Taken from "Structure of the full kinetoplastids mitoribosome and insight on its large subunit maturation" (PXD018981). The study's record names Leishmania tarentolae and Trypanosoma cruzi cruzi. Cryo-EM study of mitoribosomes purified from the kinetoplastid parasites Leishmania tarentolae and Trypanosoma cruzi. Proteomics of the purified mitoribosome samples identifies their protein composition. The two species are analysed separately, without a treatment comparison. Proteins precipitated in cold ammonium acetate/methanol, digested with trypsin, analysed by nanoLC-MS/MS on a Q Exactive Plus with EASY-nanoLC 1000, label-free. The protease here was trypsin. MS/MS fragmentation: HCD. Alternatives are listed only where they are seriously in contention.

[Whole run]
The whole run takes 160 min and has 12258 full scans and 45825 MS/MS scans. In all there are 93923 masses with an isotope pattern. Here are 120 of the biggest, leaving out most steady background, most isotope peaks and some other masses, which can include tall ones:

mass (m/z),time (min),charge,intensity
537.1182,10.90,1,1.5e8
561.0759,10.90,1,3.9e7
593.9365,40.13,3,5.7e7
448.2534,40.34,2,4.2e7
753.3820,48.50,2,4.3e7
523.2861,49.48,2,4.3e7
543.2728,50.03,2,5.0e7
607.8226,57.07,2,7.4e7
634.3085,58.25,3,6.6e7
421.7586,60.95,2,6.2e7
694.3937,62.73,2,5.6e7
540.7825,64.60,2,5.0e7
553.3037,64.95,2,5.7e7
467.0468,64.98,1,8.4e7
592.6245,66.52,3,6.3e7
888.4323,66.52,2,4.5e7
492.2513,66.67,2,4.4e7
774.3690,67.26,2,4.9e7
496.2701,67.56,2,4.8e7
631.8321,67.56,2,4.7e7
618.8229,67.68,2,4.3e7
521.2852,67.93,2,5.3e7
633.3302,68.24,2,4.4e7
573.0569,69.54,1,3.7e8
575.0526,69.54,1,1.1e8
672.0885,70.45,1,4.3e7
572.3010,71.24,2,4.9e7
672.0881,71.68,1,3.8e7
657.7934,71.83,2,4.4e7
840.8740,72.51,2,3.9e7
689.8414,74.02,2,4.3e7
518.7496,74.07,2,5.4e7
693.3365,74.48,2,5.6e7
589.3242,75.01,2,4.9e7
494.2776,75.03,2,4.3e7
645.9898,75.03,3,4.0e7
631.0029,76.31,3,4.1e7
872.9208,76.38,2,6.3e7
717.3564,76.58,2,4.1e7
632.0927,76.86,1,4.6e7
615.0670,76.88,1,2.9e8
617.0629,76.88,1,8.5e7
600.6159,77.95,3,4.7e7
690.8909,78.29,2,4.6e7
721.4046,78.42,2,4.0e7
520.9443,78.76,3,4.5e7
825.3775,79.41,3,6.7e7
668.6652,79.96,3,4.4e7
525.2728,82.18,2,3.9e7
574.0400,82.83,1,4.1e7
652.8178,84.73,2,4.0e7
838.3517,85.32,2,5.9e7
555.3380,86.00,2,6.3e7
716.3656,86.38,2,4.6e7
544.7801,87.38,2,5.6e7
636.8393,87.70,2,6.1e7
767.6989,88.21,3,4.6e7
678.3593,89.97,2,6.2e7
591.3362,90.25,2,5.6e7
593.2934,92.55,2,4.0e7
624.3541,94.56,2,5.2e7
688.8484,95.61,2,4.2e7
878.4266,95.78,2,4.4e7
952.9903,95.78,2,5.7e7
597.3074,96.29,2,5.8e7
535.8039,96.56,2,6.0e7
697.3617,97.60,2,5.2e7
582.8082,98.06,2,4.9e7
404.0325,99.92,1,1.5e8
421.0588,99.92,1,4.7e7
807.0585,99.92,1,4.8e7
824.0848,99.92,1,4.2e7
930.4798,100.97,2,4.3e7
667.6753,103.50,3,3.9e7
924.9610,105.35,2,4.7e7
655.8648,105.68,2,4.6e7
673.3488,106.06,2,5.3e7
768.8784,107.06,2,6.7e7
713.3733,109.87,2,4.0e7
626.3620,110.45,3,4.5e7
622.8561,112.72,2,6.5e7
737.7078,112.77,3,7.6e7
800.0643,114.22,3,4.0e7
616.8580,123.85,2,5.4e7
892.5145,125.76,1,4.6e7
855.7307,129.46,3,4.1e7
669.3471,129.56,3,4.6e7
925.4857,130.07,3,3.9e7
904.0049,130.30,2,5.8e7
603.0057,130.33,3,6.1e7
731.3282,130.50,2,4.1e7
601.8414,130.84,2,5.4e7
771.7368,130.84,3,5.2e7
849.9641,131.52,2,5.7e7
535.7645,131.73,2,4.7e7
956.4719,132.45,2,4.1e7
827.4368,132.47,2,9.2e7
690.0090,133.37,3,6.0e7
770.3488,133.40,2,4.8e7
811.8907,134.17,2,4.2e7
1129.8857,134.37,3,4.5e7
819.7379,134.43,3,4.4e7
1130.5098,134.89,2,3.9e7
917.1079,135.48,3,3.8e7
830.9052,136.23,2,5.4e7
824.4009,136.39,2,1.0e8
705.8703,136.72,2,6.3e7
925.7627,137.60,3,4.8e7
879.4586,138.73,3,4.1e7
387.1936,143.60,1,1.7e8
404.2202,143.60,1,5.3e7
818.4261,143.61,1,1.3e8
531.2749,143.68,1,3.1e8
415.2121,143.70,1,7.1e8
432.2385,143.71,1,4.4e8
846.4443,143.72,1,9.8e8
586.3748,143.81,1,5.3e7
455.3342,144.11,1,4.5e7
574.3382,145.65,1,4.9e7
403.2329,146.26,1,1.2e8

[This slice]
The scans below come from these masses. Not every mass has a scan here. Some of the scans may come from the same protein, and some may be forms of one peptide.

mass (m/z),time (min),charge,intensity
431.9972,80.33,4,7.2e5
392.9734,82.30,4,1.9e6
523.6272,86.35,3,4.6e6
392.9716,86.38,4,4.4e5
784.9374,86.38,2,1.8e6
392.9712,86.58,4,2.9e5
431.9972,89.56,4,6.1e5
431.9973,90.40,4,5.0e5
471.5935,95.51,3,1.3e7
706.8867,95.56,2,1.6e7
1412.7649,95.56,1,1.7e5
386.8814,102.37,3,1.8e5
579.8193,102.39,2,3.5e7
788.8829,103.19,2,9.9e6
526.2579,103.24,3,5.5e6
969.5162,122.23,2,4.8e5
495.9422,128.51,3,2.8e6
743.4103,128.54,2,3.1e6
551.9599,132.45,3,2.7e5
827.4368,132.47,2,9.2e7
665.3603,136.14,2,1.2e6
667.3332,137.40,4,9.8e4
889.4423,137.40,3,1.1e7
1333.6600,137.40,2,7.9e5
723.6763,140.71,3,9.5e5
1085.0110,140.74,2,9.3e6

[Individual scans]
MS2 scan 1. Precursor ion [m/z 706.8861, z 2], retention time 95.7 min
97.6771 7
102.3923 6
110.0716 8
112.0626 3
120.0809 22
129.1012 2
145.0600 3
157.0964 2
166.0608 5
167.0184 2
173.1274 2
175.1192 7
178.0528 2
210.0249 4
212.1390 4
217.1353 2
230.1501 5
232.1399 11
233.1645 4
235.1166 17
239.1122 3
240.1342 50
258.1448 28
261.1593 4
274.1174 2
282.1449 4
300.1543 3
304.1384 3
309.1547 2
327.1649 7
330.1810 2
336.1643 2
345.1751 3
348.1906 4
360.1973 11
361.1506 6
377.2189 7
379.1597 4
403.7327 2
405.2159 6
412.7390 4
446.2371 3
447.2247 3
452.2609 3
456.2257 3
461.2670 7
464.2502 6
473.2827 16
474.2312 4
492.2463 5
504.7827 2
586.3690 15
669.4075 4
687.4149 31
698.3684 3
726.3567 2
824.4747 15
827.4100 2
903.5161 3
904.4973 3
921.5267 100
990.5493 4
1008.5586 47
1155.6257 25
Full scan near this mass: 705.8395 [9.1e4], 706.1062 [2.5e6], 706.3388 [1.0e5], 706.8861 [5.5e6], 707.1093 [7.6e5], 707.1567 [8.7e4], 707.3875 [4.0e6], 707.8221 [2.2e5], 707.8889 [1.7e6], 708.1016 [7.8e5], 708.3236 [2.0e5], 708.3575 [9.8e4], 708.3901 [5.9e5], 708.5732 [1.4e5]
Hits:
1. GSIFSPHTILQGR | 99%
Matched peaks: y1 +R (175.1192), y2 +G (232.1399), y3 +Q (360.1973), y4 +L (473.2827), y5 +I (586.3690), y6 +T (687.4149), y7 +H (824.4747), y7(2+) (412.7390), y8 +P (921.5267), y8(2+) (461.2670), y9 +S (1008.5586), y9(2+) (504.7827), y10 +F (1155.6257), b2 +GS (145.0600), b3 +I (258.1448), b4 +F (405.2159), b5 +S (492.2463), b7 +PH (726.3567), b8 +T (827.4100), y6-H2O (669.4075), y7-H2O(2+) (403.7327), y8-H2O (903.5161), y8-NH3 (904.4973), y8-H2O(2+) (452.2609), y9-H2O (990.5493), b3-H2O (240.1342), b5-H2O (474.2312), a3 (230.1501), a4 (377.2189), a5 (464.2502), precursor-NH3(2+) (698.3684), int IF-CO (233.1645), int PH (235.1166), int HT (239.1122), int IF (261.1593), int SIF-H2O (330.1810), int PHT (336.1643), int SIF (348.1906), immonium H (110.0716), immonium F (120.0809)

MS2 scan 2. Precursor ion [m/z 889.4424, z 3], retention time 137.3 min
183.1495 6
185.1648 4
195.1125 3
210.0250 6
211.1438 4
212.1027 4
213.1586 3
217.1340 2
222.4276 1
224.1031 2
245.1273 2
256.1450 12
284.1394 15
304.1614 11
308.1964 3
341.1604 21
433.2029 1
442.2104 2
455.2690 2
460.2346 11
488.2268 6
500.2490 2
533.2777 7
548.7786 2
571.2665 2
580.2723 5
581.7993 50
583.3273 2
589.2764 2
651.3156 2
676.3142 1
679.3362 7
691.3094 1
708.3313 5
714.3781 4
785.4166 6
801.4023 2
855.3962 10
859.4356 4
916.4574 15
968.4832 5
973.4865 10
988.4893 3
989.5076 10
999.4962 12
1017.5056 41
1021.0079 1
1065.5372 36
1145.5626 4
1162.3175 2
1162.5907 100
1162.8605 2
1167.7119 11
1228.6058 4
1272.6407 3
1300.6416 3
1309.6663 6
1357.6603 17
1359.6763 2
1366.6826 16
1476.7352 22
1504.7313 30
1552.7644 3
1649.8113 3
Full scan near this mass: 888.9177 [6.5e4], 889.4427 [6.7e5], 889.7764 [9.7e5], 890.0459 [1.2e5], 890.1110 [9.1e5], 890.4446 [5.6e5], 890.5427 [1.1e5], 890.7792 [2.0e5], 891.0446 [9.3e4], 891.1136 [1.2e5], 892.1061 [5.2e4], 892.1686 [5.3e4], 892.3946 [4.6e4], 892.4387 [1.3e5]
Hits:
1. IVERSEAMTPWGFPPLFQFEER | 99%
Matched peaks: y2 +ER (304.1614), y3 +E (433.2029), y4 +F (580.2723), y5 +Q (708.3313), y6 +F (855.3962), y7 +L (968.4832), y8 +P (1065.5372), y8(2+) (533.2777), y9 +P (1162.5907), y9(2+) (581.7993), y10 +F (1309.6663), y11 +G (1366.6826), y12 +W (1552.7644), y13 +P (1649.8113), b2 +IV (213.1586), b6 (714.3781), b7 +A (785.4166), b8 +M (916.4574), b9 +T (1017.5056), b11 +PW (1300.6416), b12 +G (1357.6603), b12(2+) (679.3362), b13 +F (1504.7313), b14(2+) +P (801.4023), y5-NH3 (691.3094), y9-NH3 (1145.5626), b9-H2O (999.4962), b9-H2O(2+) (500.2490), b10-H2O(2+) (548.7786), a2 (185.1648), a9 (989.5076), a11 (1272.6407), a13 (1476.7352), int PL-CO (183.1495), int PP (195.1125), int PL (211.1438), int FP-CO (217.1340), int FP (245.1273), int PW-CO (256.1450), int PW (284.1394), int PPL (308.1964), int PWG (341.1604), int TPWG (442.2104), int FPPL (455.2690), int PWGF (488.2268), int PPLFQ (583.3273)

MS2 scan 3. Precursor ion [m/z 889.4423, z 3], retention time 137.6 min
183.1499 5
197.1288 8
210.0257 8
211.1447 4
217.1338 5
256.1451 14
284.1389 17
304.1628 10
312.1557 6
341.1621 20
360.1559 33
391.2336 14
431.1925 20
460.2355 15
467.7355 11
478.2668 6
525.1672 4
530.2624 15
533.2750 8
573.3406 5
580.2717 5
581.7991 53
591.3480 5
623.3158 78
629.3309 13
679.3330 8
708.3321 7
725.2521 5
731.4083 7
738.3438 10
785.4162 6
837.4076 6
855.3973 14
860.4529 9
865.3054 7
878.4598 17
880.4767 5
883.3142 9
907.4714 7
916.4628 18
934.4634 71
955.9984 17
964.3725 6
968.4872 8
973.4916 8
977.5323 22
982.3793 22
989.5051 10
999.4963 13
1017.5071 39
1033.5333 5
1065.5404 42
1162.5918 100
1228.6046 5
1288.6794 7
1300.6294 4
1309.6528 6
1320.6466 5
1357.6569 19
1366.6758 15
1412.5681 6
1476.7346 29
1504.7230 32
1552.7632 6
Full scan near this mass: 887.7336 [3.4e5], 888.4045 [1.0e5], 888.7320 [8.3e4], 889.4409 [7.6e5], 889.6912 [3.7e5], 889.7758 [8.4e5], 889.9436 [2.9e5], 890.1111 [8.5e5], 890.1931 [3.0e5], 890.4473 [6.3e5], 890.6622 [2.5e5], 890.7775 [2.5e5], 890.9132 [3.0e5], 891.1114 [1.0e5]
Same precursor as scan 2 and at about the same time. Shared peaks include that scan's y7, y8, y8(2+), y9, y9(2+), y10, y11 and y12.
Hits:
1. IVERSEAMTPWGFPPLFQFEER | 99%
Matched peaks: y2 +ER (304.1628), y4 +FE (580.2717), y5 +Q (708.3321), y6 +F (855.3973), y7 +L (968.4872), y8 +P (1065.5404), y8(2+) (533.2750), y9 +P (1162.5918), y9(2+) (581.7991), y10 +F (1309.6528), y11 +G (1366.6758), y12 +W (1552.7632), b7 (785.4162), b8 +M (916.4628), b9 +T (1017.5071), b11 +PW (1300.6294), b12 +G (1357.6569), b12(2+) (679.3330), b13 +F (1504.7230), b9-H2O (999.4963), a9 (989.5051), a13 (1476.7346), int PL-CO (183.1499), int PL (211.1447), int PW-CO (256.1451), int PW (284.1389), int PWG (341.1621)

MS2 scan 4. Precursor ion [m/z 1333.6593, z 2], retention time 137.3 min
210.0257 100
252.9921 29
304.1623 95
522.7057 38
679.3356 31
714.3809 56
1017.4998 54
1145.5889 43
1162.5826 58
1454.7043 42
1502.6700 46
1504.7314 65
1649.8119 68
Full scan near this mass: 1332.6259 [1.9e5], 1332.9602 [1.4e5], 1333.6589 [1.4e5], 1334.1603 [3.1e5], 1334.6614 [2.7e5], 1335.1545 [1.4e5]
The same neutral mass as scan 3, at another charge and at about the same time. Recurring here: that scan's b9, b12(2+), b13, y2 and y9.
Hits:
1. IVERSEAMTPWGFPPLFQFEER | 60%
2. another sequence or form | 40%
Matched peaks: y2 +ER (304.1623), y9 (1162.5826), y13 (1649.8119), b6 (714.3809), b9 +AMT (1017.4998), b12(2+) +PWG (679.3356), b13 +F (1504.7314)

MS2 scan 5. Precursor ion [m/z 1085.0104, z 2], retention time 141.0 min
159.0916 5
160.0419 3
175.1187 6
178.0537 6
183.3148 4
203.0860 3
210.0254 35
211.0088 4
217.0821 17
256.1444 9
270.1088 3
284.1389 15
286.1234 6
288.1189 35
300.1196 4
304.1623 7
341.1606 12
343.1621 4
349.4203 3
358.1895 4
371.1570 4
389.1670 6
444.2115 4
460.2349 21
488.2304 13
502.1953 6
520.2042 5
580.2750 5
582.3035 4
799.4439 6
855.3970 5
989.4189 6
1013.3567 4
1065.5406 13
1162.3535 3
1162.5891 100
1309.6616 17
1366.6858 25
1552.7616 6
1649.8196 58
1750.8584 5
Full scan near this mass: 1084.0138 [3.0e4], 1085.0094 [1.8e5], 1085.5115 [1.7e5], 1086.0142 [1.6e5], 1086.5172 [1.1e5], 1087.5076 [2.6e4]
Relative to scan 3, this peptide measures about 497.30 Da lighter. Shared peaks include scan 3's y2, y4, y6, y8, y9, y10, y11 and y12. Shifted by that mass: scan 3's b7 to 288.1189 (b3 here), b9 to 520.2042 (b5 here).
Hits:
1. SEAMTPWGFPPLFQFEER | 99%
Matched peaks: y1 +R (175.1187), y2 +E (304.1623), y4 +FE (580.2750), y6 +FQ (855.3970), y8 +PL (1065.5406), y9 +P (1162.5891), y10 +F (1309.6616), y11 +G (1366.6858), y12 +W (1552.7616), y13 +P (1649.8196), y14 +T (1750.8584), b2 +SE (217.0821), b3 +A (288.1189), b5 +MT (520.2042), b3-H2O (270.1088), b5-H2O (502.1953), b9-H2O (989.4189), int AM (203.0860), int PW-CO (256.1444), int PW (284.1389), int PWG (341.1606), int PWGF (488.2304), immonium W (159.0916)

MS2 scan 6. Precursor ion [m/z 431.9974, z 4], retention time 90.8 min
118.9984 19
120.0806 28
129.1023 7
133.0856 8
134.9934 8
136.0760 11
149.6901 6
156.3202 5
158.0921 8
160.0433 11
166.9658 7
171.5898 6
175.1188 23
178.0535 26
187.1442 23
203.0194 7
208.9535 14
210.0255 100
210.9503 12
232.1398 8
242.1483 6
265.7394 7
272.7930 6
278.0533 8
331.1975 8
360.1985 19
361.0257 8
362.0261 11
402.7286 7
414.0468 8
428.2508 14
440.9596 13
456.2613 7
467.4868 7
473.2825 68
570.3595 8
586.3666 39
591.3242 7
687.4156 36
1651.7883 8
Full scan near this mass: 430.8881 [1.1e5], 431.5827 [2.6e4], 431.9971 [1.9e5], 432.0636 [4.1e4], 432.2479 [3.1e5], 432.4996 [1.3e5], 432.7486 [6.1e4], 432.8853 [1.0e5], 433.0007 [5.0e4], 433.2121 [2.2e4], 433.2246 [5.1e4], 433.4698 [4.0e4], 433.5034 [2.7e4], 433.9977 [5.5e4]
Against scan 1, this peptide measures about 312.20 Da heavier. Shared peaks include that scan's y1, y2, y3, y4, y5 and y6.
Hits:
1. RRGSIFSPHTILQGR | 99%
Matched peaks: y1 +R (175.1188), y2 +G (232.1398), y3 +Q (360.1985), y4 +L (473.2825), y5 +I (586.3666), y6 +T (687.4156), b7(2+) (402.7286), y1-NH3 (158.0921), immonium F (120.0806)

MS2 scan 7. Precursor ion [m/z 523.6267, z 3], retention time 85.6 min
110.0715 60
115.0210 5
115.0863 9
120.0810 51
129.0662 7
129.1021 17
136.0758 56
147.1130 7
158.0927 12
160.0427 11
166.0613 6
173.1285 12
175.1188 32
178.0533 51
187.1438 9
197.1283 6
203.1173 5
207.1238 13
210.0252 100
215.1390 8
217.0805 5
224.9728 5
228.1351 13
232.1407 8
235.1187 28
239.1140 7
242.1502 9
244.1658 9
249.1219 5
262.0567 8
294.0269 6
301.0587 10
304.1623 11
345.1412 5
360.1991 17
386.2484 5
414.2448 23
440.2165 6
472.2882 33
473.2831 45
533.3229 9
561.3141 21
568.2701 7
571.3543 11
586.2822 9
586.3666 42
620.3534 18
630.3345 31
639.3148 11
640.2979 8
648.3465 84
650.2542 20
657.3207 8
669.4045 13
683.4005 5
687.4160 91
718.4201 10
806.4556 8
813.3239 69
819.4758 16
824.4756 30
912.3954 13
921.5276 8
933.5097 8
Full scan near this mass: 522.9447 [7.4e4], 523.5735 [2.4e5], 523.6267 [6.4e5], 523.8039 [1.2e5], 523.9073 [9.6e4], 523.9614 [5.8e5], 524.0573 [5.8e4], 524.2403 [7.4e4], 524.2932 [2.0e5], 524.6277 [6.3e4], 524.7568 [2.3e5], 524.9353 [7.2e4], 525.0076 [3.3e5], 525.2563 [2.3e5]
Relative to scan 1, the neutral mass is about 156.10 Da heavier. Recurring here: scan 1's y1, y2, y3, y4, y5, y6, y7 and y8. Moved by the same mass: scan 1's b3 to 414.2448 (b4 here), b4 to 561.3141 (b5 here), b5 to 648.3465 (b6 here).
Hits:
1. RGSIFSPHTILQGR | 99%
Matched peaks: y1 +R (175.1188), y2 +G (232.1407), y3 +Q (360.1991), y4 +L (473.2831), y5 +I (586.3666), y6 +T (687.4160), y7 +H (824.4756), y8 +P (921.5276), b4 (414.2448), b5 +F (561.3141), b6 +S (648.3465), y1-NH3 (158.0927), y6-H2O (669.4045), y7-H2O (806.4556), b6-H2O (630.3345), a4 (386.2484), a5 (533.3229), a6 (620.3534), int TI-CO (187.1438), int TI-H2O (197.1283), int PH-CO (207.1238), int TI (215.1390), int PH (235.1187), int HT (239.1140), int LQ (242.1502), immonium H (110.0715), immonium F (120.0810)

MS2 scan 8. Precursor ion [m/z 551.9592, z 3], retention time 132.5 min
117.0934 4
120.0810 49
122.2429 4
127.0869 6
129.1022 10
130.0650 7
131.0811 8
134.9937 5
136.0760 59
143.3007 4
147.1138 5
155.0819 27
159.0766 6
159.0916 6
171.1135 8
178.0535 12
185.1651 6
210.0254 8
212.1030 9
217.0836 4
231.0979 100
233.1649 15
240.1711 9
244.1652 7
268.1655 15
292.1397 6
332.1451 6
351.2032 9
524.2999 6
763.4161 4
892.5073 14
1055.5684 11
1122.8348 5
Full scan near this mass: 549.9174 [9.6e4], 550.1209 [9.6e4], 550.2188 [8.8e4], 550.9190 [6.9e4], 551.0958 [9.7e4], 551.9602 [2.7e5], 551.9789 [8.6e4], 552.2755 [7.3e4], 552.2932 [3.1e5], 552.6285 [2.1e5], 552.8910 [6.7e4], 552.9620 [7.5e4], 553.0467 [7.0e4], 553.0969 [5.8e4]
Hits:
1. FIGPHINLYPGLTPD | 90%
Matched peaks: y2 +PD (231.0979), y3 +T (332.1451), b8 (892.5073), b9 +Y (1055.5684), a2 (233.1649), int GP-CO (127.0869), int GP (155.0819), int IG (171.1135), int IGP (268.1655), int GPH (292.1397), immonium F (120.0810), immonium Y (136.0760)

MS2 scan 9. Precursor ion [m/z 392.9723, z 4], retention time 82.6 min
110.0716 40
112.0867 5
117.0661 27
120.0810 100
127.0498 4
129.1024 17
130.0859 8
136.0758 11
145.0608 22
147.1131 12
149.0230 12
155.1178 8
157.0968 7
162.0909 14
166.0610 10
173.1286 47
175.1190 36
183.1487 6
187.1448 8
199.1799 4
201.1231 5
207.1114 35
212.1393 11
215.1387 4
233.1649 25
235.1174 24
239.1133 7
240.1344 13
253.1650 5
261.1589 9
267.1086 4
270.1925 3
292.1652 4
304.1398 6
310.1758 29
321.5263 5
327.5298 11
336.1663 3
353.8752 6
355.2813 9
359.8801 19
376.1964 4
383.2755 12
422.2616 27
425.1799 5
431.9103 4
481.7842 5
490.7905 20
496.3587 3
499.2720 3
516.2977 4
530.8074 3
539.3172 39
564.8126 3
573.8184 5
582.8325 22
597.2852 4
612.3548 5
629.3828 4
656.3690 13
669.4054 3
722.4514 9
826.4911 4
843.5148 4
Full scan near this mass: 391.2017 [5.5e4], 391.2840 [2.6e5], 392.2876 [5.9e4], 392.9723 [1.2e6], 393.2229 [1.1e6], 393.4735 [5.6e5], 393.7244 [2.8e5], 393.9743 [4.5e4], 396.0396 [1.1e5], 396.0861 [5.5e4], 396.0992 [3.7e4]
Compared with scan 1, the neutral mass is about 156.10 Da heavier. Recurring here: that scan's b2 and y1. Moved by the same mass, divided by the ion's charge: that scan's y3 to 516.2977 (y4 here), y4 to 629.3828 (y5 here), y6 to 843.5148 (y7 here), y7(2+) to 490.7905 (y8(2+) here), y8(2+) to 539.3172 (y9(2+) here).
Hits:
1. GSIFSPHTILQGRR | 99%
Matched peaks: y1 +R (175.1190), y3(3+) +GR (130.0859), y4 +Q (516.2977), y5 +L (629.3828), y7 +TI (843.5148), y7(2+) (422.2616), y8(2+) +H (490.7905), y8(3+) (327.5298), y9(2+) +P (539.3172), y9(3+) (359.8801), y10(2+) +S (582.8325), y11(2+) +F (656.3690), b2 +GS (145.0608), y4-NH3 (499.2720), y5-NH3 (612.3548), y7-NH3 (826.4911), y8-H2O(2+) (481.7842), y9-NH3(2+) (530.8074), b2-H2O (127.0498), b3-H2O (240.1344), a2 (117.0661), int SI-CO (173.1286), int TI-CO (187.1448), int SI (201.1231), int TI (215.1387), int IF-CO (233.1649), int PH (235.1174), int HT (239.1133), int IF (261.1589), int PHT (336.1663), immonium H (110.0716), immonium R-NH3 (112.0867), immonium F (120.0810)

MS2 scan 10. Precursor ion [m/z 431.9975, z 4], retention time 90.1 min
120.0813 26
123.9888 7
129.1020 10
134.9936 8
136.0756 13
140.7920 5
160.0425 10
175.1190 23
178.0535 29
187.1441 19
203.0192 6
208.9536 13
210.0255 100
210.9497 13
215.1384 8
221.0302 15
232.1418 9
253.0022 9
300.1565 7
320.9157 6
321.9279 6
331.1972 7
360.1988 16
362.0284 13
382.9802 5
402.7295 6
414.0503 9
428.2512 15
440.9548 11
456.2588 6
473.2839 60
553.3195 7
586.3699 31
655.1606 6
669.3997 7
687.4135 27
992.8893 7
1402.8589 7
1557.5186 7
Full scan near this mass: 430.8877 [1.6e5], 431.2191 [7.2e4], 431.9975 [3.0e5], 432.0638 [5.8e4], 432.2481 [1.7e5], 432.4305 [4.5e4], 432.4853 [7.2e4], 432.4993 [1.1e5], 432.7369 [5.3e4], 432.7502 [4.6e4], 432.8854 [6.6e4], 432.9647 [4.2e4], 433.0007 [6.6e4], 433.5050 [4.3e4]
Same precursor as scan 6. The peaks in common include that scan's b7(2+), y1, y2, y3, y4, y5 and y6.
Hits:
1. RRGSIFSPHTILQGR | 99%
Matched peaks: y1 +R (175.1190), y2 +G (232.1418), y3 +Q (360.1988), y4 +L (473.2839), y5 +I (586.3699), y6 +T (687.4135), b7(2+) (402.7295), y4-NH3 (456.2588), y6-H2O (669.3997), b5-NH3 (553.3195), immonium F (120.0813)

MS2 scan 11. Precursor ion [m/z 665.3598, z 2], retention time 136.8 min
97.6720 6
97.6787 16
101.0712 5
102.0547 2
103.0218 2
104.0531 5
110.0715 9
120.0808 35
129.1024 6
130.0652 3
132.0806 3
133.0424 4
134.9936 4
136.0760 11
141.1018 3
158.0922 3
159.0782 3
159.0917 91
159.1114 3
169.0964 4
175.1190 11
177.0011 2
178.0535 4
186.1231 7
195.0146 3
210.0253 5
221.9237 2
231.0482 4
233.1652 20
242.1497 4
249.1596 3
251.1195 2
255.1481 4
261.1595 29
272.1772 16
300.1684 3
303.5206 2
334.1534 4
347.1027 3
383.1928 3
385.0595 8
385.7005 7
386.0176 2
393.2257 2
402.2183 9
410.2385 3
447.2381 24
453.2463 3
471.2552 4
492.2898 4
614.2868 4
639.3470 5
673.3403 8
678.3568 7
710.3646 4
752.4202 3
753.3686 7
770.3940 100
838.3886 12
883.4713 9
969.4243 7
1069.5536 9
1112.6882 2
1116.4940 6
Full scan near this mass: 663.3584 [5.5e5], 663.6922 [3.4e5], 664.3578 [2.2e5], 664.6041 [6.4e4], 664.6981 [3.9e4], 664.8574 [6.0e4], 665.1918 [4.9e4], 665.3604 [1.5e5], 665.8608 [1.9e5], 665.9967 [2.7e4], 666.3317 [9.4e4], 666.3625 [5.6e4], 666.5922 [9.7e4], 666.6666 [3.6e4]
Hits:
1. IFWIPPTWNR | 99%
Matched peaks: y1 +R (175.1190), y5 (673.3403), y6 +P (770.3940), y6(2+) (385.7005), y7 +I (883.4713), y8 +W (1069.5536), b2 +IF (261.1595), b3 +W (447.2381), y1-NH3 (158.0922), y6-NH3 (753.3686), a2 (233.1652), int WI-CO (272.1772), int WI (300.1684), int FW (334.1534), immonium F (120.0808), immonium W (159.0917)
Likely co-fragmented peptide: QTGLAPALQFMC(+57.02)GEVFAR, 3+, precursor 666.00. Ions: y3 (393.2257), b5 (471.2552), y4 (492.2898), b7 (639.3470), y6 (678.3568), y7 (838.3886), y8 (969.4243), y9 (1116.4940)

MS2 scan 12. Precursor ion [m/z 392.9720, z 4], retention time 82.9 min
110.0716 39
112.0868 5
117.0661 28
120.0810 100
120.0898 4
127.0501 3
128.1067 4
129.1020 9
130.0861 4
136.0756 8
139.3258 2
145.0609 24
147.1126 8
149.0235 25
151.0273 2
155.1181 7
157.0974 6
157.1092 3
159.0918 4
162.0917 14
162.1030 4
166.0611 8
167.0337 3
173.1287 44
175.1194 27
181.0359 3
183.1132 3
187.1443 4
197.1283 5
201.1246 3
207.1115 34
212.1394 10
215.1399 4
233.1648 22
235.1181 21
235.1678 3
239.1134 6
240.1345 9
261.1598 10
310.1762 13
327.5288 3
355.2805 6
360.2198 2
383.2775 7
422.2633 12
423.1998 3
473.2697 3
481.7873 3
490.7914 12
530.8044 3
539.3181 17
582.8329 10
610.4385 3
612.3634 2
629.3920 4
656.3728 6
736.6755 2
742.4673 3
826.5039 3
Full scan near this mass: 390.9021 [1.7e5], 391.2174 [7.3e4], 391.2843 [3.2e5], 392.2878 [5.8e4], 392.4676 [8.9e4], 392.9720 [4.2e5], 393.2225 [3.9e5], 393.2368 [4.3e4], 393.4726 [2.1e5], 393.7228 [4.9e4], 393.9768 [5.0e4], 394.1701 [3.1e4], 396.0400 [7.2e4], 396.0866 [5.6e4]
The same precursor as scan 9 and at about the same time. Shared peaks include that scan's y3(3+), y5, y7(2+), y8(2+), y8(3+), y9(2+), y10(2+) and y11(2+).
Hits:
1. GSIFSPHTILQGRR | 99%
Matched peaks: y1 +R (175.1194), y3(3+) +GR (130.0861), y5 +LQ (629.3920), y6 +I (742.4673), y7(2+) +T (422.2633), y8(2+) +H (490.7914), y8(3+) (327.5288), y9(2+) +P (539.3181), y10(2+) +S (582.8329), y11(2+) +F (656.3728), b2 +GS (145.0609), y1-H2O (157.1092), y5-NH3 (612.3634), y8-H2O(2+) (481.7873), y9-NH3(2+) (530.8044), b2-H2O (127.0501), b3-H2O (240.1345), a2 (117.0661), int SI-CO (173.1287), int SI-H2O (183.1132), int TI-CO (187.1443), int TI-H2O (197.1283), int SI (201.1246), int TI (215.1399), int IF-CO (233.1648), int PH (235.1181), int HT (239.1134), int IF (261.1598), int SPHT (423.1998), immonium H (110.0716), immonium R-NH3 (112.0868), immonium F (120.0810)

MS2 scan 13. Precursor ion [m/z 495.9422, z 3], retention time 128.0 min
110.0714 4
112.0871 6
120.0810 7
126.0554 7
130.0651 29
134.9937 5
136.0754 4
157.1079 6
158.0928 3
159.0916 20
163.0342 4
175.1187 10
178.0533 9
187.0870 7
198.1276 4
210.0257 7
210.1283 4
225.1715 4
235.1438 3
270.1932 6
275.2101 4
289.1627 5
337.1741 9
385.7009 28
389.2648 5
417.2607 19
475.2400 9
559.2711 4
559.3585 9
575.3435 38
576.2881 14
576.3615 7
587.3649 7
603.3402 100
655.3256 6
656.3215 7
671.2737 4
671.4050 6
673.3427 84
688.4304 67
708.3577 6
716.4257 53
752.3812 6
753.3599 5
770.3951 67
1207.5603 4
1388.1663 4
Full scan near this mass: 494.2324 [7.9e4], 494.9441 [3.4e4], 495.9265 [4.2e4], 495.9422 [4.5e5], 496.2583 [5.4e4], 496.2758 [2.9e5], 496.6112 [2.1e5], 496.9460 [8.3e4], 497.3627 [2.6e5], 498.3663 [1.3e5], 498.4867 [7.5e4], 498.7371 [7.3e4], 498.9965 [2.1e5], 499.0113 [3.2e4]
Relative to scan 11, this peptide measures about 156.10 Da heavier. The peaks in common include that scan's y1, y5, y6 and y6(2+). Shifted by that mass: that scan's b2 to 417.2607 (b3 here), b3 to 603.3402 (b4 here).
Hits:
1. RIFWIPPTWNR | 99%
Matched peaks: y1 +R (175.1187), y2 +N (289.1627), y3 +W (475.2400), y4 +T (576.2881), y5 +P (673.3427), y5(2+) (337.1741), y6 +P (770.3951), y6(2+) (385.7009), b2 +RI (270.1932), b3 +F (417.2607), b4 +W (603.3402), b5 +I (716.4257), y1-H2O (157.1079), y1-NH3 (158.0928), y5-H2O (655.3256), y5-NH3 (656.3215), y6-H2O (752.3812), a3 (389.2648), a4 (575.3435), a5 (688.4304), immonium R-NH3 (112.0871), immonium F (120.0810), immonium W (159.0916)

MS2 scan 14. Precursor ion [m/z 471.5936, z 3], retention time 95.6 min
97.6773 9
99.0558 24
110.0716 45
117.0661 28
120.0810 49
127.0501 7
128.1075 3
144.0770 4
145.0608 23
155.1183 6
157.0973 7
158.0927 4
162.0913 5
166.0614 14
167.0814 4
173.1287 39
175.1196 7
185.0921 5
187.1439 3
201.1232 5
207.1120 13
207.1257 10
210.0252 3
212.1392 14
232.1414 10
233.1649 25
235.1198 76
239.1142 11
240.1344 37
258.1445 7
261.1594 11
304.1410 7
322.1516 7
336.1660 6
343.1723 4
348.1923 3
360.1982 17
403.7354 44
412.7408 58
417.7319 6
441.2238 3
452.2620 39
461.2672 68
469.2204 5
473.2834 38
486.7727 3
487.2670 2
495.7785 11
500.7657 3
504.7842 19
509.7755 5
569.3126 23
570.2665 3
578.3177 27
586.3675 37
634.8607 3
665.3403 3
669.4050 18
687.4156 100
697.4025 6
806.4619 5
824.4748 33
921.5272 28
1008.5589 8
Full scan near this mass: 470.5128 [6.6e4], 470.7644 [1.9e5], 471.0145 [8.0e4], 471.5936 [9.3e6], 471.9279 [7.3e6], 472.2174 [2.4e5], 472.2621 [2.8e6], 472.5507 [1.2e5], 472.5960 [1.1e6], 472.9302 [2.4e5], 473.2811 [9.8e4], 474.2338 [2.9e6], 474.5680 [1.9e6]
The same neutral mass as scan 1, in a different charge state and at about the same time. Shared peaks include scan 1's y5, y6, y7, y7(2+), y8, y8(2+), y9 and y9(2+).
Hits:
1. GSIFSPHTILQGR | 99%
Matched peaks: y1 +R (175.1196), y2 +G (232.1414), y3 +Q (360.1982), y4 +L (473.2834), y5 +I (586.3675), y6 +T (687.4156), y7 +H (824.4748), y7(2+) (412.7408), y8 +P (921.5272), y8(2+) (461.2672), y9 +S (1008.5589), y9(2+) (504.7842), y10(2+) +F (578.3177), y11(2+) +I (634.8607), b2 +GS (145.0608), b3 +I (258.1445), y1-NH3 (158.0927), y3-NH3 (343.1723), y6-H2O (669.4050), y7-H2O (806.4619), y7-H2O(2+) (403.7354), y8-H2O(2+) (452.2620), y9-H2O(2+) (495.7785), y10-H2O(2+) (569.3126), b2-H2O (127.0501), b3-H2O (240.1344), a2 (117.0661), int SP-CO (157.0973), int SP-H2O (167.0814), int SI-CO (173.1287), int SP (185.0921), int SI (201.1232), int PH-CO (207.1257), int IF-CO (233.1649), int PH (235.1198), int HT (239.1142), int IF (261.1594), int SPH-H2O (304.1410), int SPH (322.1516), int PHT (336.1660), int SIF (348.1923), int FSPH (469.2204), immonium H (110.0716), immonium F (120.0810)

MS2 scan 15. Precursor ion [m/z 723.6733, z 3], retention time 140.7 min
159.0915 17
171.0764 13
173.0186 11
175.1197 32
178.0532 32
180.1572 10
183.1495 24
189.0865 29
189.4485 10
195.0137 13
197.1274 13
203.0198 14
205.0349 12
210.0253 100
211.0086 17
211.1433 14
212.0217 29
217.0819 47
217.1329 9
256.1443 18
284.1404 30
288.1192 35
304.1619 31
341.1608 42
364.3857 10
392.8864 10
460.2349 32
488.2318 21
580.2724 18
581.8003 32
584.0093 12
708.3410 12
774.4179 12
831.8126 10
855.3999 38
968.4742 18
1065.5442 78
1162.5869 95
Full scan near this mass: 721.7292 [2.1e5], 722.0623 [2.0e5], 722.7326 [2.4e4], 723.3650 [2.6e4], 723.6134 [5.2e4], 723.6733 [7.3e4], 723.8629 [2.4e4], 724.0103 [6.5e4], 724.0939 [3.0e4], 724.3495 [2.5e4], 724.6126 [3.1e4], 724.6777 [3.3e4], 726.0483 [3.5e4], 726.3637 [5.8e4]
The same neutral mass as scan 5, in a different charge state and at about the same time. Shared peaks include scan 5's b2, b3, y1, y2, y4, y6, y8 and y9.
Hits:
1. SEAMTPWGFPPLFQFEER | 99%
Matched peaks: y1 +R (175.1197), y2 +E (304.1619), y4 +FE (580.2724), y5 +Q (708.3410), y6 +F (855.3999), y7 +L (968.4742), y8 +P (1065.5442), y9 +P (1162.5869), y9(2+) (581.8003), b2 +SE (217.0819), b3 +A (288.1192), a2 (189.0865), int PL-CO (183.1495), int PL (211.1433), int PW-CO (256.1443), int PW (284.1404), int PWG (341.1608), int PWGF (488.2318), immonium W (159.0915)

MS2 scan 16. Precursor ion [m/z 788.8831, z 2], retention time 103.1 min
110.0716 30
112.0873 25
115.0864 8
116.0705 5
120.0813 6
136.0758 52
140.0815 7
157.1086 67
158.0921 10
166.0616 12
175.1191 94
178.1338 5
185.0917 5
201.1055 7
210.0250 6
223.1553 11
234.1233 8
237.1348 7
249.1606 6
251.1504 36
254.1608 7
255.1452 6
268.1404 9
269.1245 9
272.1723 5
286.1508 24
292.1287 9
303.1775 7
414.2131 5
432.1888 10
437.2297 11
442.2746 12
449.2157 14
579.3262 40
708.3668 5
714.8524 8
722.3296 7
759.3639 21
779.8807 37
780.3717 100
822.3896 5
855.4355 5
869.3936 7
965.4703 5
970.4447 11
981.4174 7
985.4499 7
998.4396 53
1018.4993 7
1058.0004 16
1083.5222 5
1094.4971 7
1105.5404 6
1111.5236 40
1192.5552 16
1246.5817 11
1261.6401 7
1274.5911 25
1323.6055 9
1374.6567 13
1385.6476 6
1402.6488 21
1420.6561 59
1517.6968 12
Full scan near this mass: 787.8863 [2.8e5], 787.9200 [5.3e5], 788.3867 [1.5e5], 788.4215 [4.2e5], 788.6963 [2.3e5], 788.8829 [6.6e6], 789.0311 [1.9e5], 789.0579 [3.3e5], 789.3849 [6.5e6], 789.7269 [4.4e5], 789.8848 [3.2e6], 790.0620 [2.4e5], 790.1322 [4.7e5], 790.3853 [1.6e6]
Hits:
1. RPMSSYFELYQR | 99%
Matched peaks: y1 +R (175.1191), y2 +Q (303.1775), y4 +LY (579.3262), y5 +E (708.3668), y6 +F (855.4355), y7 +Y (1018.4993), y8 +S (1105.5404), y9 +S (1192.5552), y10 +M (1323.6055), y11 +P (1420.6561), b2 +RP (254.1608), b6 (722.3296), b7 +F (869.3936), b8 +E (998.4396), b9 +L (1111.5236), b10 +Y (1274.5911), b11 +Q (1402.6488), y1-H2O (157.1086), y1-NH3 (158.0921), y2-NH3 (286.1508), y3-NH3 (449.2157), b2-NH3 (237.1348), b8-NH3 (981.4174), b9-NH3 (1094.4971), a8 (970.4447), a9 (1083.5222), a11 (1374.6567), precursor-H2O(2+) (779.8807), precursor-NH3(2+) (780.3717), int YQ (292.1287), immonium R-NH3 (112.0873), immonium F (120.0813), immonium Y (136.0758)

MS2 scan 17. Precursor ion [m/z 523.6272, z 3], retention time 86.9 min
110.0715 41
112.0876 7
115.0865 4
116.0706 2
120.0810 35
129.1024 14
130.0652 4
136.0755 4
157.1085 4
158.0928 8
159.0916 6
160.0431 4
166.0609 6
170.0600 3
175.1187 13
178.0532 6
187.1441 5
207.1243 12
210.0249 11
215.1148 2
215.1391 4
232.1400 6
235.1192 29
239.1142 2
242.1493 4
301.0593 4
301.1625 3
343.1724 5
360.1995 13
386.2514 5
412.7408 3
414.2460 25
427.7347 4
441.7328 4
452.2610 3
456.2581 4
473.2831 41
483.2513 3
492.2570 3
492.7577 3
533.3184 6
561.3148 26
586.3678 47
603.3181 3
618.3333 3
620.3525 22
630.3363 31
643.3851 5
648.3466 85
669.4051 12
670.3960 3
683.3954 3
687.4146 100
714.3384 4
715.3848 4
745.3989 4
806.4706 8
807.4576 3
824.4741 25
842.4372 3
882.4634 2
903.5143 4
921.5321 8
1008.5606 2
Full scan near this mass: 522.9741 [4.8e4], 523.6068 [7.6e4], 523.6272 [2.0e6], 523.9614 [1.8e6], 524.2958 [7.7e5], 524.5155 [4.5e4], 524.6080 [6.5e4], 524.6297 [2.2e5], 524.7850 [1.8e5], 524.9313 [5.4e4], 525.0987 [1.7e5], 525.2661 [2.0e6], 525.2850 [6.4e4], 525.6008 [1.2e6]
Same precursor as scan 7. The peaks in common include scan 7's y1, y2, y3, y4, y5, y6, y7 and y8.
Hits:
1. RGSIFSPHTILQGR | 99%
Matched peaks: y1 +R (175.1187), y2 +G (232.1400), y3 +Q (360.1995), y4 +L (473.2831), y5 +I (586.3678), y6 +T (687.4146), y7 +H (824.4741), y7(2+) (412.7408), y8 +P (921.5321), y9 +S (1008.5606), b3 +RGS (301.1625), b4 +I (414.2460), b5 +F (561.3148), b6 +S (648.3466), b7 +P (745.3989), b8 +H (882.4634), b8(2+) (441.7328), b9(2+) +T (492.2570), y1-H2O (157.1085), y1-NH3 (158.0928), y2-NH3 (215.1148), y3-NH3 (343.1724), y4-NH3 (456.2581), y6-H2O (669.4051), y7-H2O (806.4706), y8-H2O (903.5143), y8-H2O(2+) (452.2610), b6-H2O (630.3363), b9-H2O(2+) (483.2513), a4 (386.2514), a5 (533.3184), a6 (620.3525), int TI-CO (187.1441), int PH-CO (207.1243), int TI (215.1391), int PH (235.1192), int HT (239.1142), int LQ (242.1493), immonium H (110.0715), immonium R-NH3 (112.0876), immonium F (120.0810), b9(2+) M+1 (492.7577)

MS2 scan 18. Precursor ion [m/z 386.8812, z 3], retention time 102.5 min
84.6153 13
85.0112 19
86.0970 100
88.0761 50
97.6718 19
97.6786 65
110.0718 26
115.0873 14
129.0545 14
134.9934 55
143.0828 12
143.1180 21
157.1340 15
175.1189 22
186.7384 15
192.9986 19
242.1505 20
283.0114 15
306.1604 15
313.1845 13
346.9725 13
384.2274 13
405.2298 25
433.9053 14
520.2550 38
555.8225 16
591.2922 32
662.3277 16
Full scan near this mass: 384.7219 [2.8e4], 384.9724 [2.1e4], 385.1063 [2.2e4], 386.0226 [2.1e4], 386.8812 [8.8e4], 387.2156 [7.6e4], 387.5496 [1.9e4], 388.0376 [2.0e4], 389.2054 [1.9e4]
Hits:
1. LAGLAAAADVMR | 99%
Matched peaks: y1 +R (175.1189), y2 +M (306.1604), y3 +V (405.2298), y4 +D (520.2550), y5 +A (591.2922), y6 +A (662.3277), b3 +LAG (242.1505), a2 (157.1340), int AA-CO (115.0873), int AA (143.0828), int AGLA (313.1845), immonium L/I (86.0970)

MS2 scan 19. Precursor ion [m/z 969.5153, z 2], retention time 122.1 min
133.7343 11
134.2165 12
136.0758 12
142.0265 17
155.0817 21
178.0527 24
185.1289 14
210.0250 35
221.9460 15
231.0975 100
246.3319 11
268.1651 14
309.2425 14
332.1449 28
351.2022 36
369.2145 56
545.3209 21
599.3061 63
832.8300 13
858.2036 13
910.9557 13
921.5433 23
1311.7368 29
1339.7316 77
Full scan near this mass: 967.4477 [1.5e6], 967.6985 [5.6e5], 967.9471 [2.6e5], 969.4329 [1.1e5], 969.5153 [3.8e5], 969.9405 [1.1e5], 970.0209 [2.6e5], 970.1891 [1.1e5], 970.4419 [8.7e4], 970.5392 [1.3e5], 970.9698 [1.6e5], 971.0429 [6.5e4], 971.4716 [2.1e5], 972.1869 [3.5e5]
Against scan 8, the neutral mass is about 284.16 Da heavier. The peaks in common include that scan's y2 and y3. Shifted by that mass: scan 8's b9 to 1339.7316 (b12 here).
Hits:
1. AGRFIGPHINLYPGLTPD | 60%
2. another sequence or form | 40%
Matched peaks: y2 +PD (231.0975), y3 +T (332.1449), y6 +PGL (599.3061), b5 (545.3209), b12 (1339.7316), a12 (1311.7368), int GP (155.0817), int IGP (268.1651), int PGLT (369.2145), immonium Y (136.0758)

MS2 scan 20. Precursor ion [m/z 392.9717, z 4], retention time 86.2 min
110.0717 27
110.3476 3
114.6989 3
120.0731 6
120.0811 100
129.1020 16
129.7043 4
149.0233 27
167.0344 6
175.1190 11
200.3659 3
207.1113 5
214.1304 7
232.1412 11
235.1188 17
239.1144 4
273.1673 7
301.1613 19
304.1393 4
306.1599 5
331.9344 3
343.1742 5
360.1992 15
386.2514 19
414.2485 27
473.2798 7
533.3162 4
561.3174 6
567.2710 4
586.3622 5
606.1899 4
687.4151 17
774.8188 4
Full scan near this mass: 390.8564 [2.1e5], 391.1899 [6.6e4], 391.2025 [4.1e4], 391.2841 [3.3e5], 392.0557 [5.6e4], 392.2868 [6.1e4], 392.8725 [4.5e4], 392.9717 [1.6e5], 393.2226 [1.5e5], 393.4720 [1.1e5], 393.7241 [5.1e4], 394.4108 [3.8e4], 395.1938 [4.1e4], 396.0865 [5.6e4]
Same neutral mass as scan 7, in a different charge state. The peaks in common include scan 7's b4, b5, y1, y2, y3, y4, y5 and y6.
Hits:
1. RGSIFSPHTILQGR | 99%
Matched peaks: y1 +R (175.1190), y2 +G (232.1412), y3 +Q (360.1992), y4 +L (473.2798), y5 +I (586.3622), y6 +T (687.4151), b2 +RG (214.1304), b3 +S (301.1613), b4 +I (414.2485), b5 +F (561.3174), y3-NH3 (343.1742), a3 (273.1673), a4 (386.2514), a5 (533.3162), int PH (235.1188), int HT (239.1144), immonium H (110.0717), immonium F (120.0811)

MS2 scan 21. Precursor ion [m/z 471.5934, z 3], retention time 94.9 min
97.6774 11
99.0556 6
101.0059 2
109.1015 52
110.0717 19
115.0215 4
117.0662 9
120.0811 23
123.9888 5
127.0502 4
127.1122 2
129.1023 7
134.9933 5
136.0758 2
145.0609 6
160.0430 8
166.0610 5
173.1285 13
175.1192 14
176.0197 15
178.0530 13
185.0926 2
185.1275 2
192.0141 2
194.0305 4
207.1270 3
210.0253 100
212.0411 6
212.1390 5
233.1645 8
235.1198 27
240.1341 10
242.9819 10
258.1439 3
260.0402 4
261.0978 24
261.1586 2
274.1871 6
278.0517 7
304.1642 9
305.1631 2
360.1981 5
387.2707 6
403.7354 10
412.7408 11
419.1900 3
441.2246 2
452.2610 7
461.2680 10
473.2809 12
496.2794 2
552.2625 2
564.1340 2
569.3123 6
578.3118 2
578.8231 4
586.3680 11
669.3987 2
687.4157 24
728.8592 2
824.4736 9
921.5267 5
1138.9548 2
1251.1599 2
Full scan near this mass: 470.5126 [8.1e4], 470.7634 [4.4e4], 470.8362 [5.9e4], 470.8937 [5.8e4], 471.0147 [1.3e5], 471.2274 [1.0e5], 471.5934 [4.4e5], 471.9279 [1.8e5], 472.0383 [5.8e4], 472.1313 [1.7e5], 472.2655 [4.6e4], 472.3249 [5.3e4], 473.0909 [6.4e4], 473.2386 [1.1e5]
Same precursor as scan 14. Recurring here: scan 14's y4, y5, y6, y7, y7(2+), y8, y8(2+) and y10(2+).
Hits:
1. GSIFSPHTILQGR | 99%
Matched peaks: y1 +R (175.1192), y3 +QG (360.1981), y4 +L (473.2809), y5 +I (586.3680), y6 +T (687.4157), y7 +H (824.4736), y7(2+) (412.7408), y8 +P (921.5267), y8(2+) (461.2680), y10(2+) +FS (578.3118), b2 +GS (145.0609), b3 +I (258.1439), y6-H2O (669.3987), y7-H2O(2+) (403.7354), y8-H2O(2+) (452.2610), y10-H2O(2+) (569.3123), b2-H2O (127.0502), b3-H2O (240.1341), a2 (117.0662), immonium H (110.0717), immonium F (120.0811)

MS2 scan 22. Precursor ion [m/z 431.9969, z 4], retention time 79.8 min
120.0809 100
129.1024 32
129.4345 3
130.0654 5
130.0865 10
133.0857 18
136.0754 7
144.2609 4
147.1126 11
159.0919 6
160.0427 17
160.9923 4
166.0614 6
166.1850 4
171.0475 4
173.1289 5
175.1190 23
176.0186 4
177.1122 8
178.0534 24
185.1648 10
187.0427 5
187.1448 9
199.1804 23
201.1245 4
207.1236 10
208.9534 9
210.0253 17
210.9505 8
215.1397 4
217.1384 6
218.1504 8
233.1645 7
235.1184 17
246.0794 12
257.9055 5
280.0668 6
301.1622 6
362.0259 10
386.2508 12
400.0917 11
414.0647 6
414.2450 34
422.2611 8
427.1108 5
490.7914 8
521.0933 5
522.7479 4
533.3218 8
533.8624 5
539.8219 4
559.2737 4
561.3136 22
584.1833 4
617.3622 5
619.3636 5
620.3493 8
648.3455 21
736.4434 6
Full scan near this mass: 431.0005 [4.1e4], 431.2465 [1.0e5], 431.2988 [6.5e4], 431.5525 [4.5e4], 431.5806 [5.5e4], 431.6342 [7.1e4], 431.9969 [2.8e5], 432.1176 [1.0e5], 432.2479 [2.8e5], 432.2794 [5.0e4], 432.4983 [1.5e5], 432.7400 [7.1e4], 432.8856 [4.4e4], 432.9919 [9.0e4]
Against scan 9, the neutral mass is about 156.10 Da heavier. The peaks in common include that scan's y1, y3(3+), y7(2+) and y8(2+). Shifted by that mass: scan 9's b2 to 301.1622 (b3 here).
Hits:
1. RGSIFSPHTILQGRR | 99%
Matched peaks: y1 +R (175.1190), y3(3+) +GR (130.0865), y7(2+) (422.2611), y8(2+) +H (490.7914), b3 +RGS (301.1622), b4 +I (414.2450), b5 +F (561.3136), b6 +S (648.3455), a4 (386.2508), a5 (533.3218), a6 (620.3493), immonium F (120.0809)

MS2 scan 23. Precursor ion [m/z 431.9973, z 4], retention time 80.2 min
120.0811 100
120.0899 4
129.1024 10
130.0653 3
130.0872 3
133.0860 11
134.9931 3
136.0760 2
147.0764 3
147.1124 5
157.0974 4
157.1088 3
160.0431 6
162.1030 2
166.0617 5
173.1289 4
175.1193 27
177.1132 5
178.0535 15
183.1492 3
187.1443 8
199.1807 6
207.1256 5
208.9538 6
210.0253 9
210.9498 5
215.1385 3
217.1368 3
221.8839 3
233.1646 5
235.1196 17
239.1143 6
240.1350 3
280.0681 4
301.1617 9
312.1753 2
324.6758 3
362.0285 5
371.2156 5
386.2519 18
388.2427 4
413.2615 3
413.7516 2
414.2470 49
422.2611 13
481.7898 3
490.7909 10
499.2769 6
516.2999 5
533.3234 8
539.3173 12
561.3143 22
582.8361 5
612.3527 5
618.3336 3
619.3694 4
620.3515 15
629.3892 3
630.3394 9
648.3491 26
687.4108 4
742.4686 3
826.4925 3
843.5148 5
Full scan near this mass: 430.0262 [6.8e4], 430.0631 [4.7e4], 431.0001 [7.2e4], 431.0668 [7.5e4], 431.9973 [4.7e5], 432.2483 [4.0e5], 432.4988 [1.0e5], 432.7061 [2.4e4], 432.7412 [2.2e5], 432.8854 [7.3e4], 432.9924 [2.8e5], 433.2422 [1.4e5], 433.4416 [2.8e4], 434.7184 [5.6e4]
Same precursor as scan 22 and at about the same time. Shared peaks include scan 22's b3, b4, b5, b6, y1, y3(3+), y7(2+) and y8(2+).
Hits:
1. RGSIFSPHTILQGRR | 99%
Matched peaks: y1 +R (175.1193), y3 +GR (388.2427), y3(3+) (130.0872), y4 +Q (516.2999), y5 +L (629.3892), y6 +I (742.4686), y7 +T (843.5148), y7(2+) (422.2611), y8(2+) +H (490.7909), y9(2+) +P (539.3173), y10(2+) +S (582.8361), b3 +RGS (301.1617), b4 +I (414.2470), b5 +F (561.3143), b6 +S (648.3491), b6(2+) (324.6758), y1-H2O (157.1088), y3-NH3 (371.2156), y4-NH3 (499.2769), y5-NH3 (612.3527), y7-NH3 (826.4925), y7-H2O(2+) (413.2615), y7-NH3(2+) (413.7516), y8-H2O(2+) (481.7898), b6-H2O (630.3394), a4 (386.2519), a5 (533.3234), a6 (620.3515), int TI-CO (187.1443), int PH-CO (207.1256), int TI (215.1385), int PH (235.1196), int HT (239.1143), immonium F (120.0811)

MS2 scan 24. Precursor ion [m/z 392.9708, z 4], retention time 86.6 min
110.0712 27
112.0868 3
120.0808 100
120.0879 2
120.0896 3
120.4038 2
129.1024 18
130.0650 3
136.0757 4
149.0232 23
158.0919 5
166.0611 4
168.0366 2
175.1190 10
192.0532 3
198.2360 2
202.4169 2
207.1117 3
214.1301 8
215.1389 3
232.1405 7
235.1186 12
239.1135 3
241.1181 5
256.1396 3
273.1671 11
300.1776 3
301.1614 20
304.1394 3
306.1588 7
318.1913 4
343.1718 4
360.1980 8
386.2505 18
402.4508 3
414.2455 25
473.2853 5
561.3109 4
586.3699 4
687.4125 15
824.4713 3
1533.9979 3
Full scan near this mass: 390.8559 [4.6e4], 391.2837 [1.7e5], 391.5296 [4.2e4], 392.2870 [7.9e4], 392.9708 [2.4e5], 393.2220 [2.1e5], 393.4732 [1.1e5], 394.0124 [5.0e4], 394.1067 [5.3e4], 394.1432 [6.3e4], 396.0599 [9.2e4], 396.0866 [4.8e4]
Same precursor as scan 20 and at about the same time. The peaks in common include scan 20's b4, b5, y1, y2, y3, y4, y5 and y6.
Hits:
1. RGSIFSPHTILQGR | 99%
Matched peaks: y1 +R (175.1190), y2 +G (232.1405), y3 +Q (360.1980), y4 +L (473.2853), y5 +I (586.3699), y6 +T (687.4125), y7 +H (824.4713), b2 +RG (214.1301), b3 +S (301.1614), b4 +I (414.2455), b5 +F (561.3109), y1-NH3 (158.0919), y3-NH3 (343.1718), a3 (273.1671), a4 (386.2505), int TI (215.1389), int PH (235.1186), int HT (239.1135), immonium H (110.0712), immonium R-NH3 (112.0868), immonium F (120.0808)

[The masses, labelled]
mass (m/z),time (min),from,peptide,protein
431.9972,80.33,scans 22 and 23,RGSIFSPHTILQGRR,Uncharacterized protein (A0A640K950)
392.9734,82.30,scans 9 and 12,GSIFSPHTILQGRR,Uncharacterized protein (A0A640K950)
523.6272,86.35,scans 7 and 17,RGSIFSPHTILQGR,Uncharacterized protein (A0A640K950)
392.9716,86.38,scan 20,RGSIFSPHTILQGR,Uncharacterized protein (A0A640K950)
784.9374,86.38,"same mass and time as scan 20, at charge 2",RGSIFSPHTILQGR,Uncharacterized protein (A0A640K950)
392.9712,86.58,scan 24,RGSIFSPHTILQGR,Uncharacterized protein (A0A640K950)
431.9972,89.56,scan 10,RRGSIFSPHTILQGR,Uncharacterized protein (A0A640K950)
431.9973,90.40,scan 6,RRGSIFSPHTILQGR,Uncharacterized protein (A0A640K950)
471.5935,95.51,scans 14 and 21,GSIFSPHTILQGR,Uncharacterized protein (A0A640K950)
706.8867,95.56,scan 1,GSIFSPHTILQGR,Uncharacterized protein (A0A640K950)
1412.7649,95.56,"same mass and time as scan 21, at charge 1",GSIFSPHTILQGR,Uncharacterized protein (A0A640K950)
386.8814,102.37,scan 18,LAGLAAAADVMR,Uncharacterized protein (A0A640K950)
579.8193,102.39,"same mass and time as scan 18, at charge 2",LAGLAAAADVMR,Uncharacterized protein (A0A640K950)
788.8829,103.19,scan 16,RPMSSYFELYQR,Uncharacterized protein (A0A640K950)
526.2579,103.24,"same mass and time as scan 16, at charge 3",RPMSSYFELYQR,Uncharacterized protein (A0A640K950)
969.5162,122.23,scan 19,AGRFIGPHINLYPGLTPD (uncertain),"Uncharacterized protein (A0A640K950), if the peptide is right"
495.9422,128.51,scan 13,RIFWIPPTWNR,Uncharacterized protein (A0A640K950)
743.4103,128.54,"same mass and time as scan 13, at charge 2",RIFWIPPTWNR,Uncharacterized protein (A0A640K950)
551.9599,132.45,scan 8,FIGPHINLYPGLTPD,Uncharacterized protein (A0A640K950)
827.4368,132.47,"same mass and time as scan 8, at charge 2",FIGPHINLYPGLTPD,Uncharacterized protein (A0A640K950)
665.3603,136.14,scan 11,IFWIPPTWNR,Uncharacterized protein (A0A640K950)
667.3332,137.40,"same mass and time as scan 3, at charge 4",IVERSEAMTPWGFPPLFQFEER,Uncharacterized protein (A0A640K950)
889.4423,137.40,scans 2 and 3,IVERSEAMTPWGFPPLFQFEER,Uncharacterized protein (A0A640K950)
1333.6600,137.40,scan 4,IVERSEAMTPWGFPPLFQFEER (uncertain),"Uncharacterized protein (A0A640K950), if the peptide is right"
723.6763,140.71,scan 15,SEAMTPWGFPPLFQFEER,Uncharacterized protein (A0A640K950)
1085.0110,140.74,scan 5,SEAMTPWGFPPLFQFEER,Uncharacterized protein (A0A640K950)

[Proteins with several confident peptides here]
- Scans 1, 2, 3, 5, 6, 7, 8, 9, 10, 11, 12, 13, 14, 15, 16, 17, 18, 20, 21, 22, 23 and 24: 12 peptides of Uncharacterized protein (LtaPh_0302100, A0A640K950). These scans cover residues 370-381, 388-421, 443-468 and 472-486 of its 486 residues. Scans 4 and 19 may belong here too.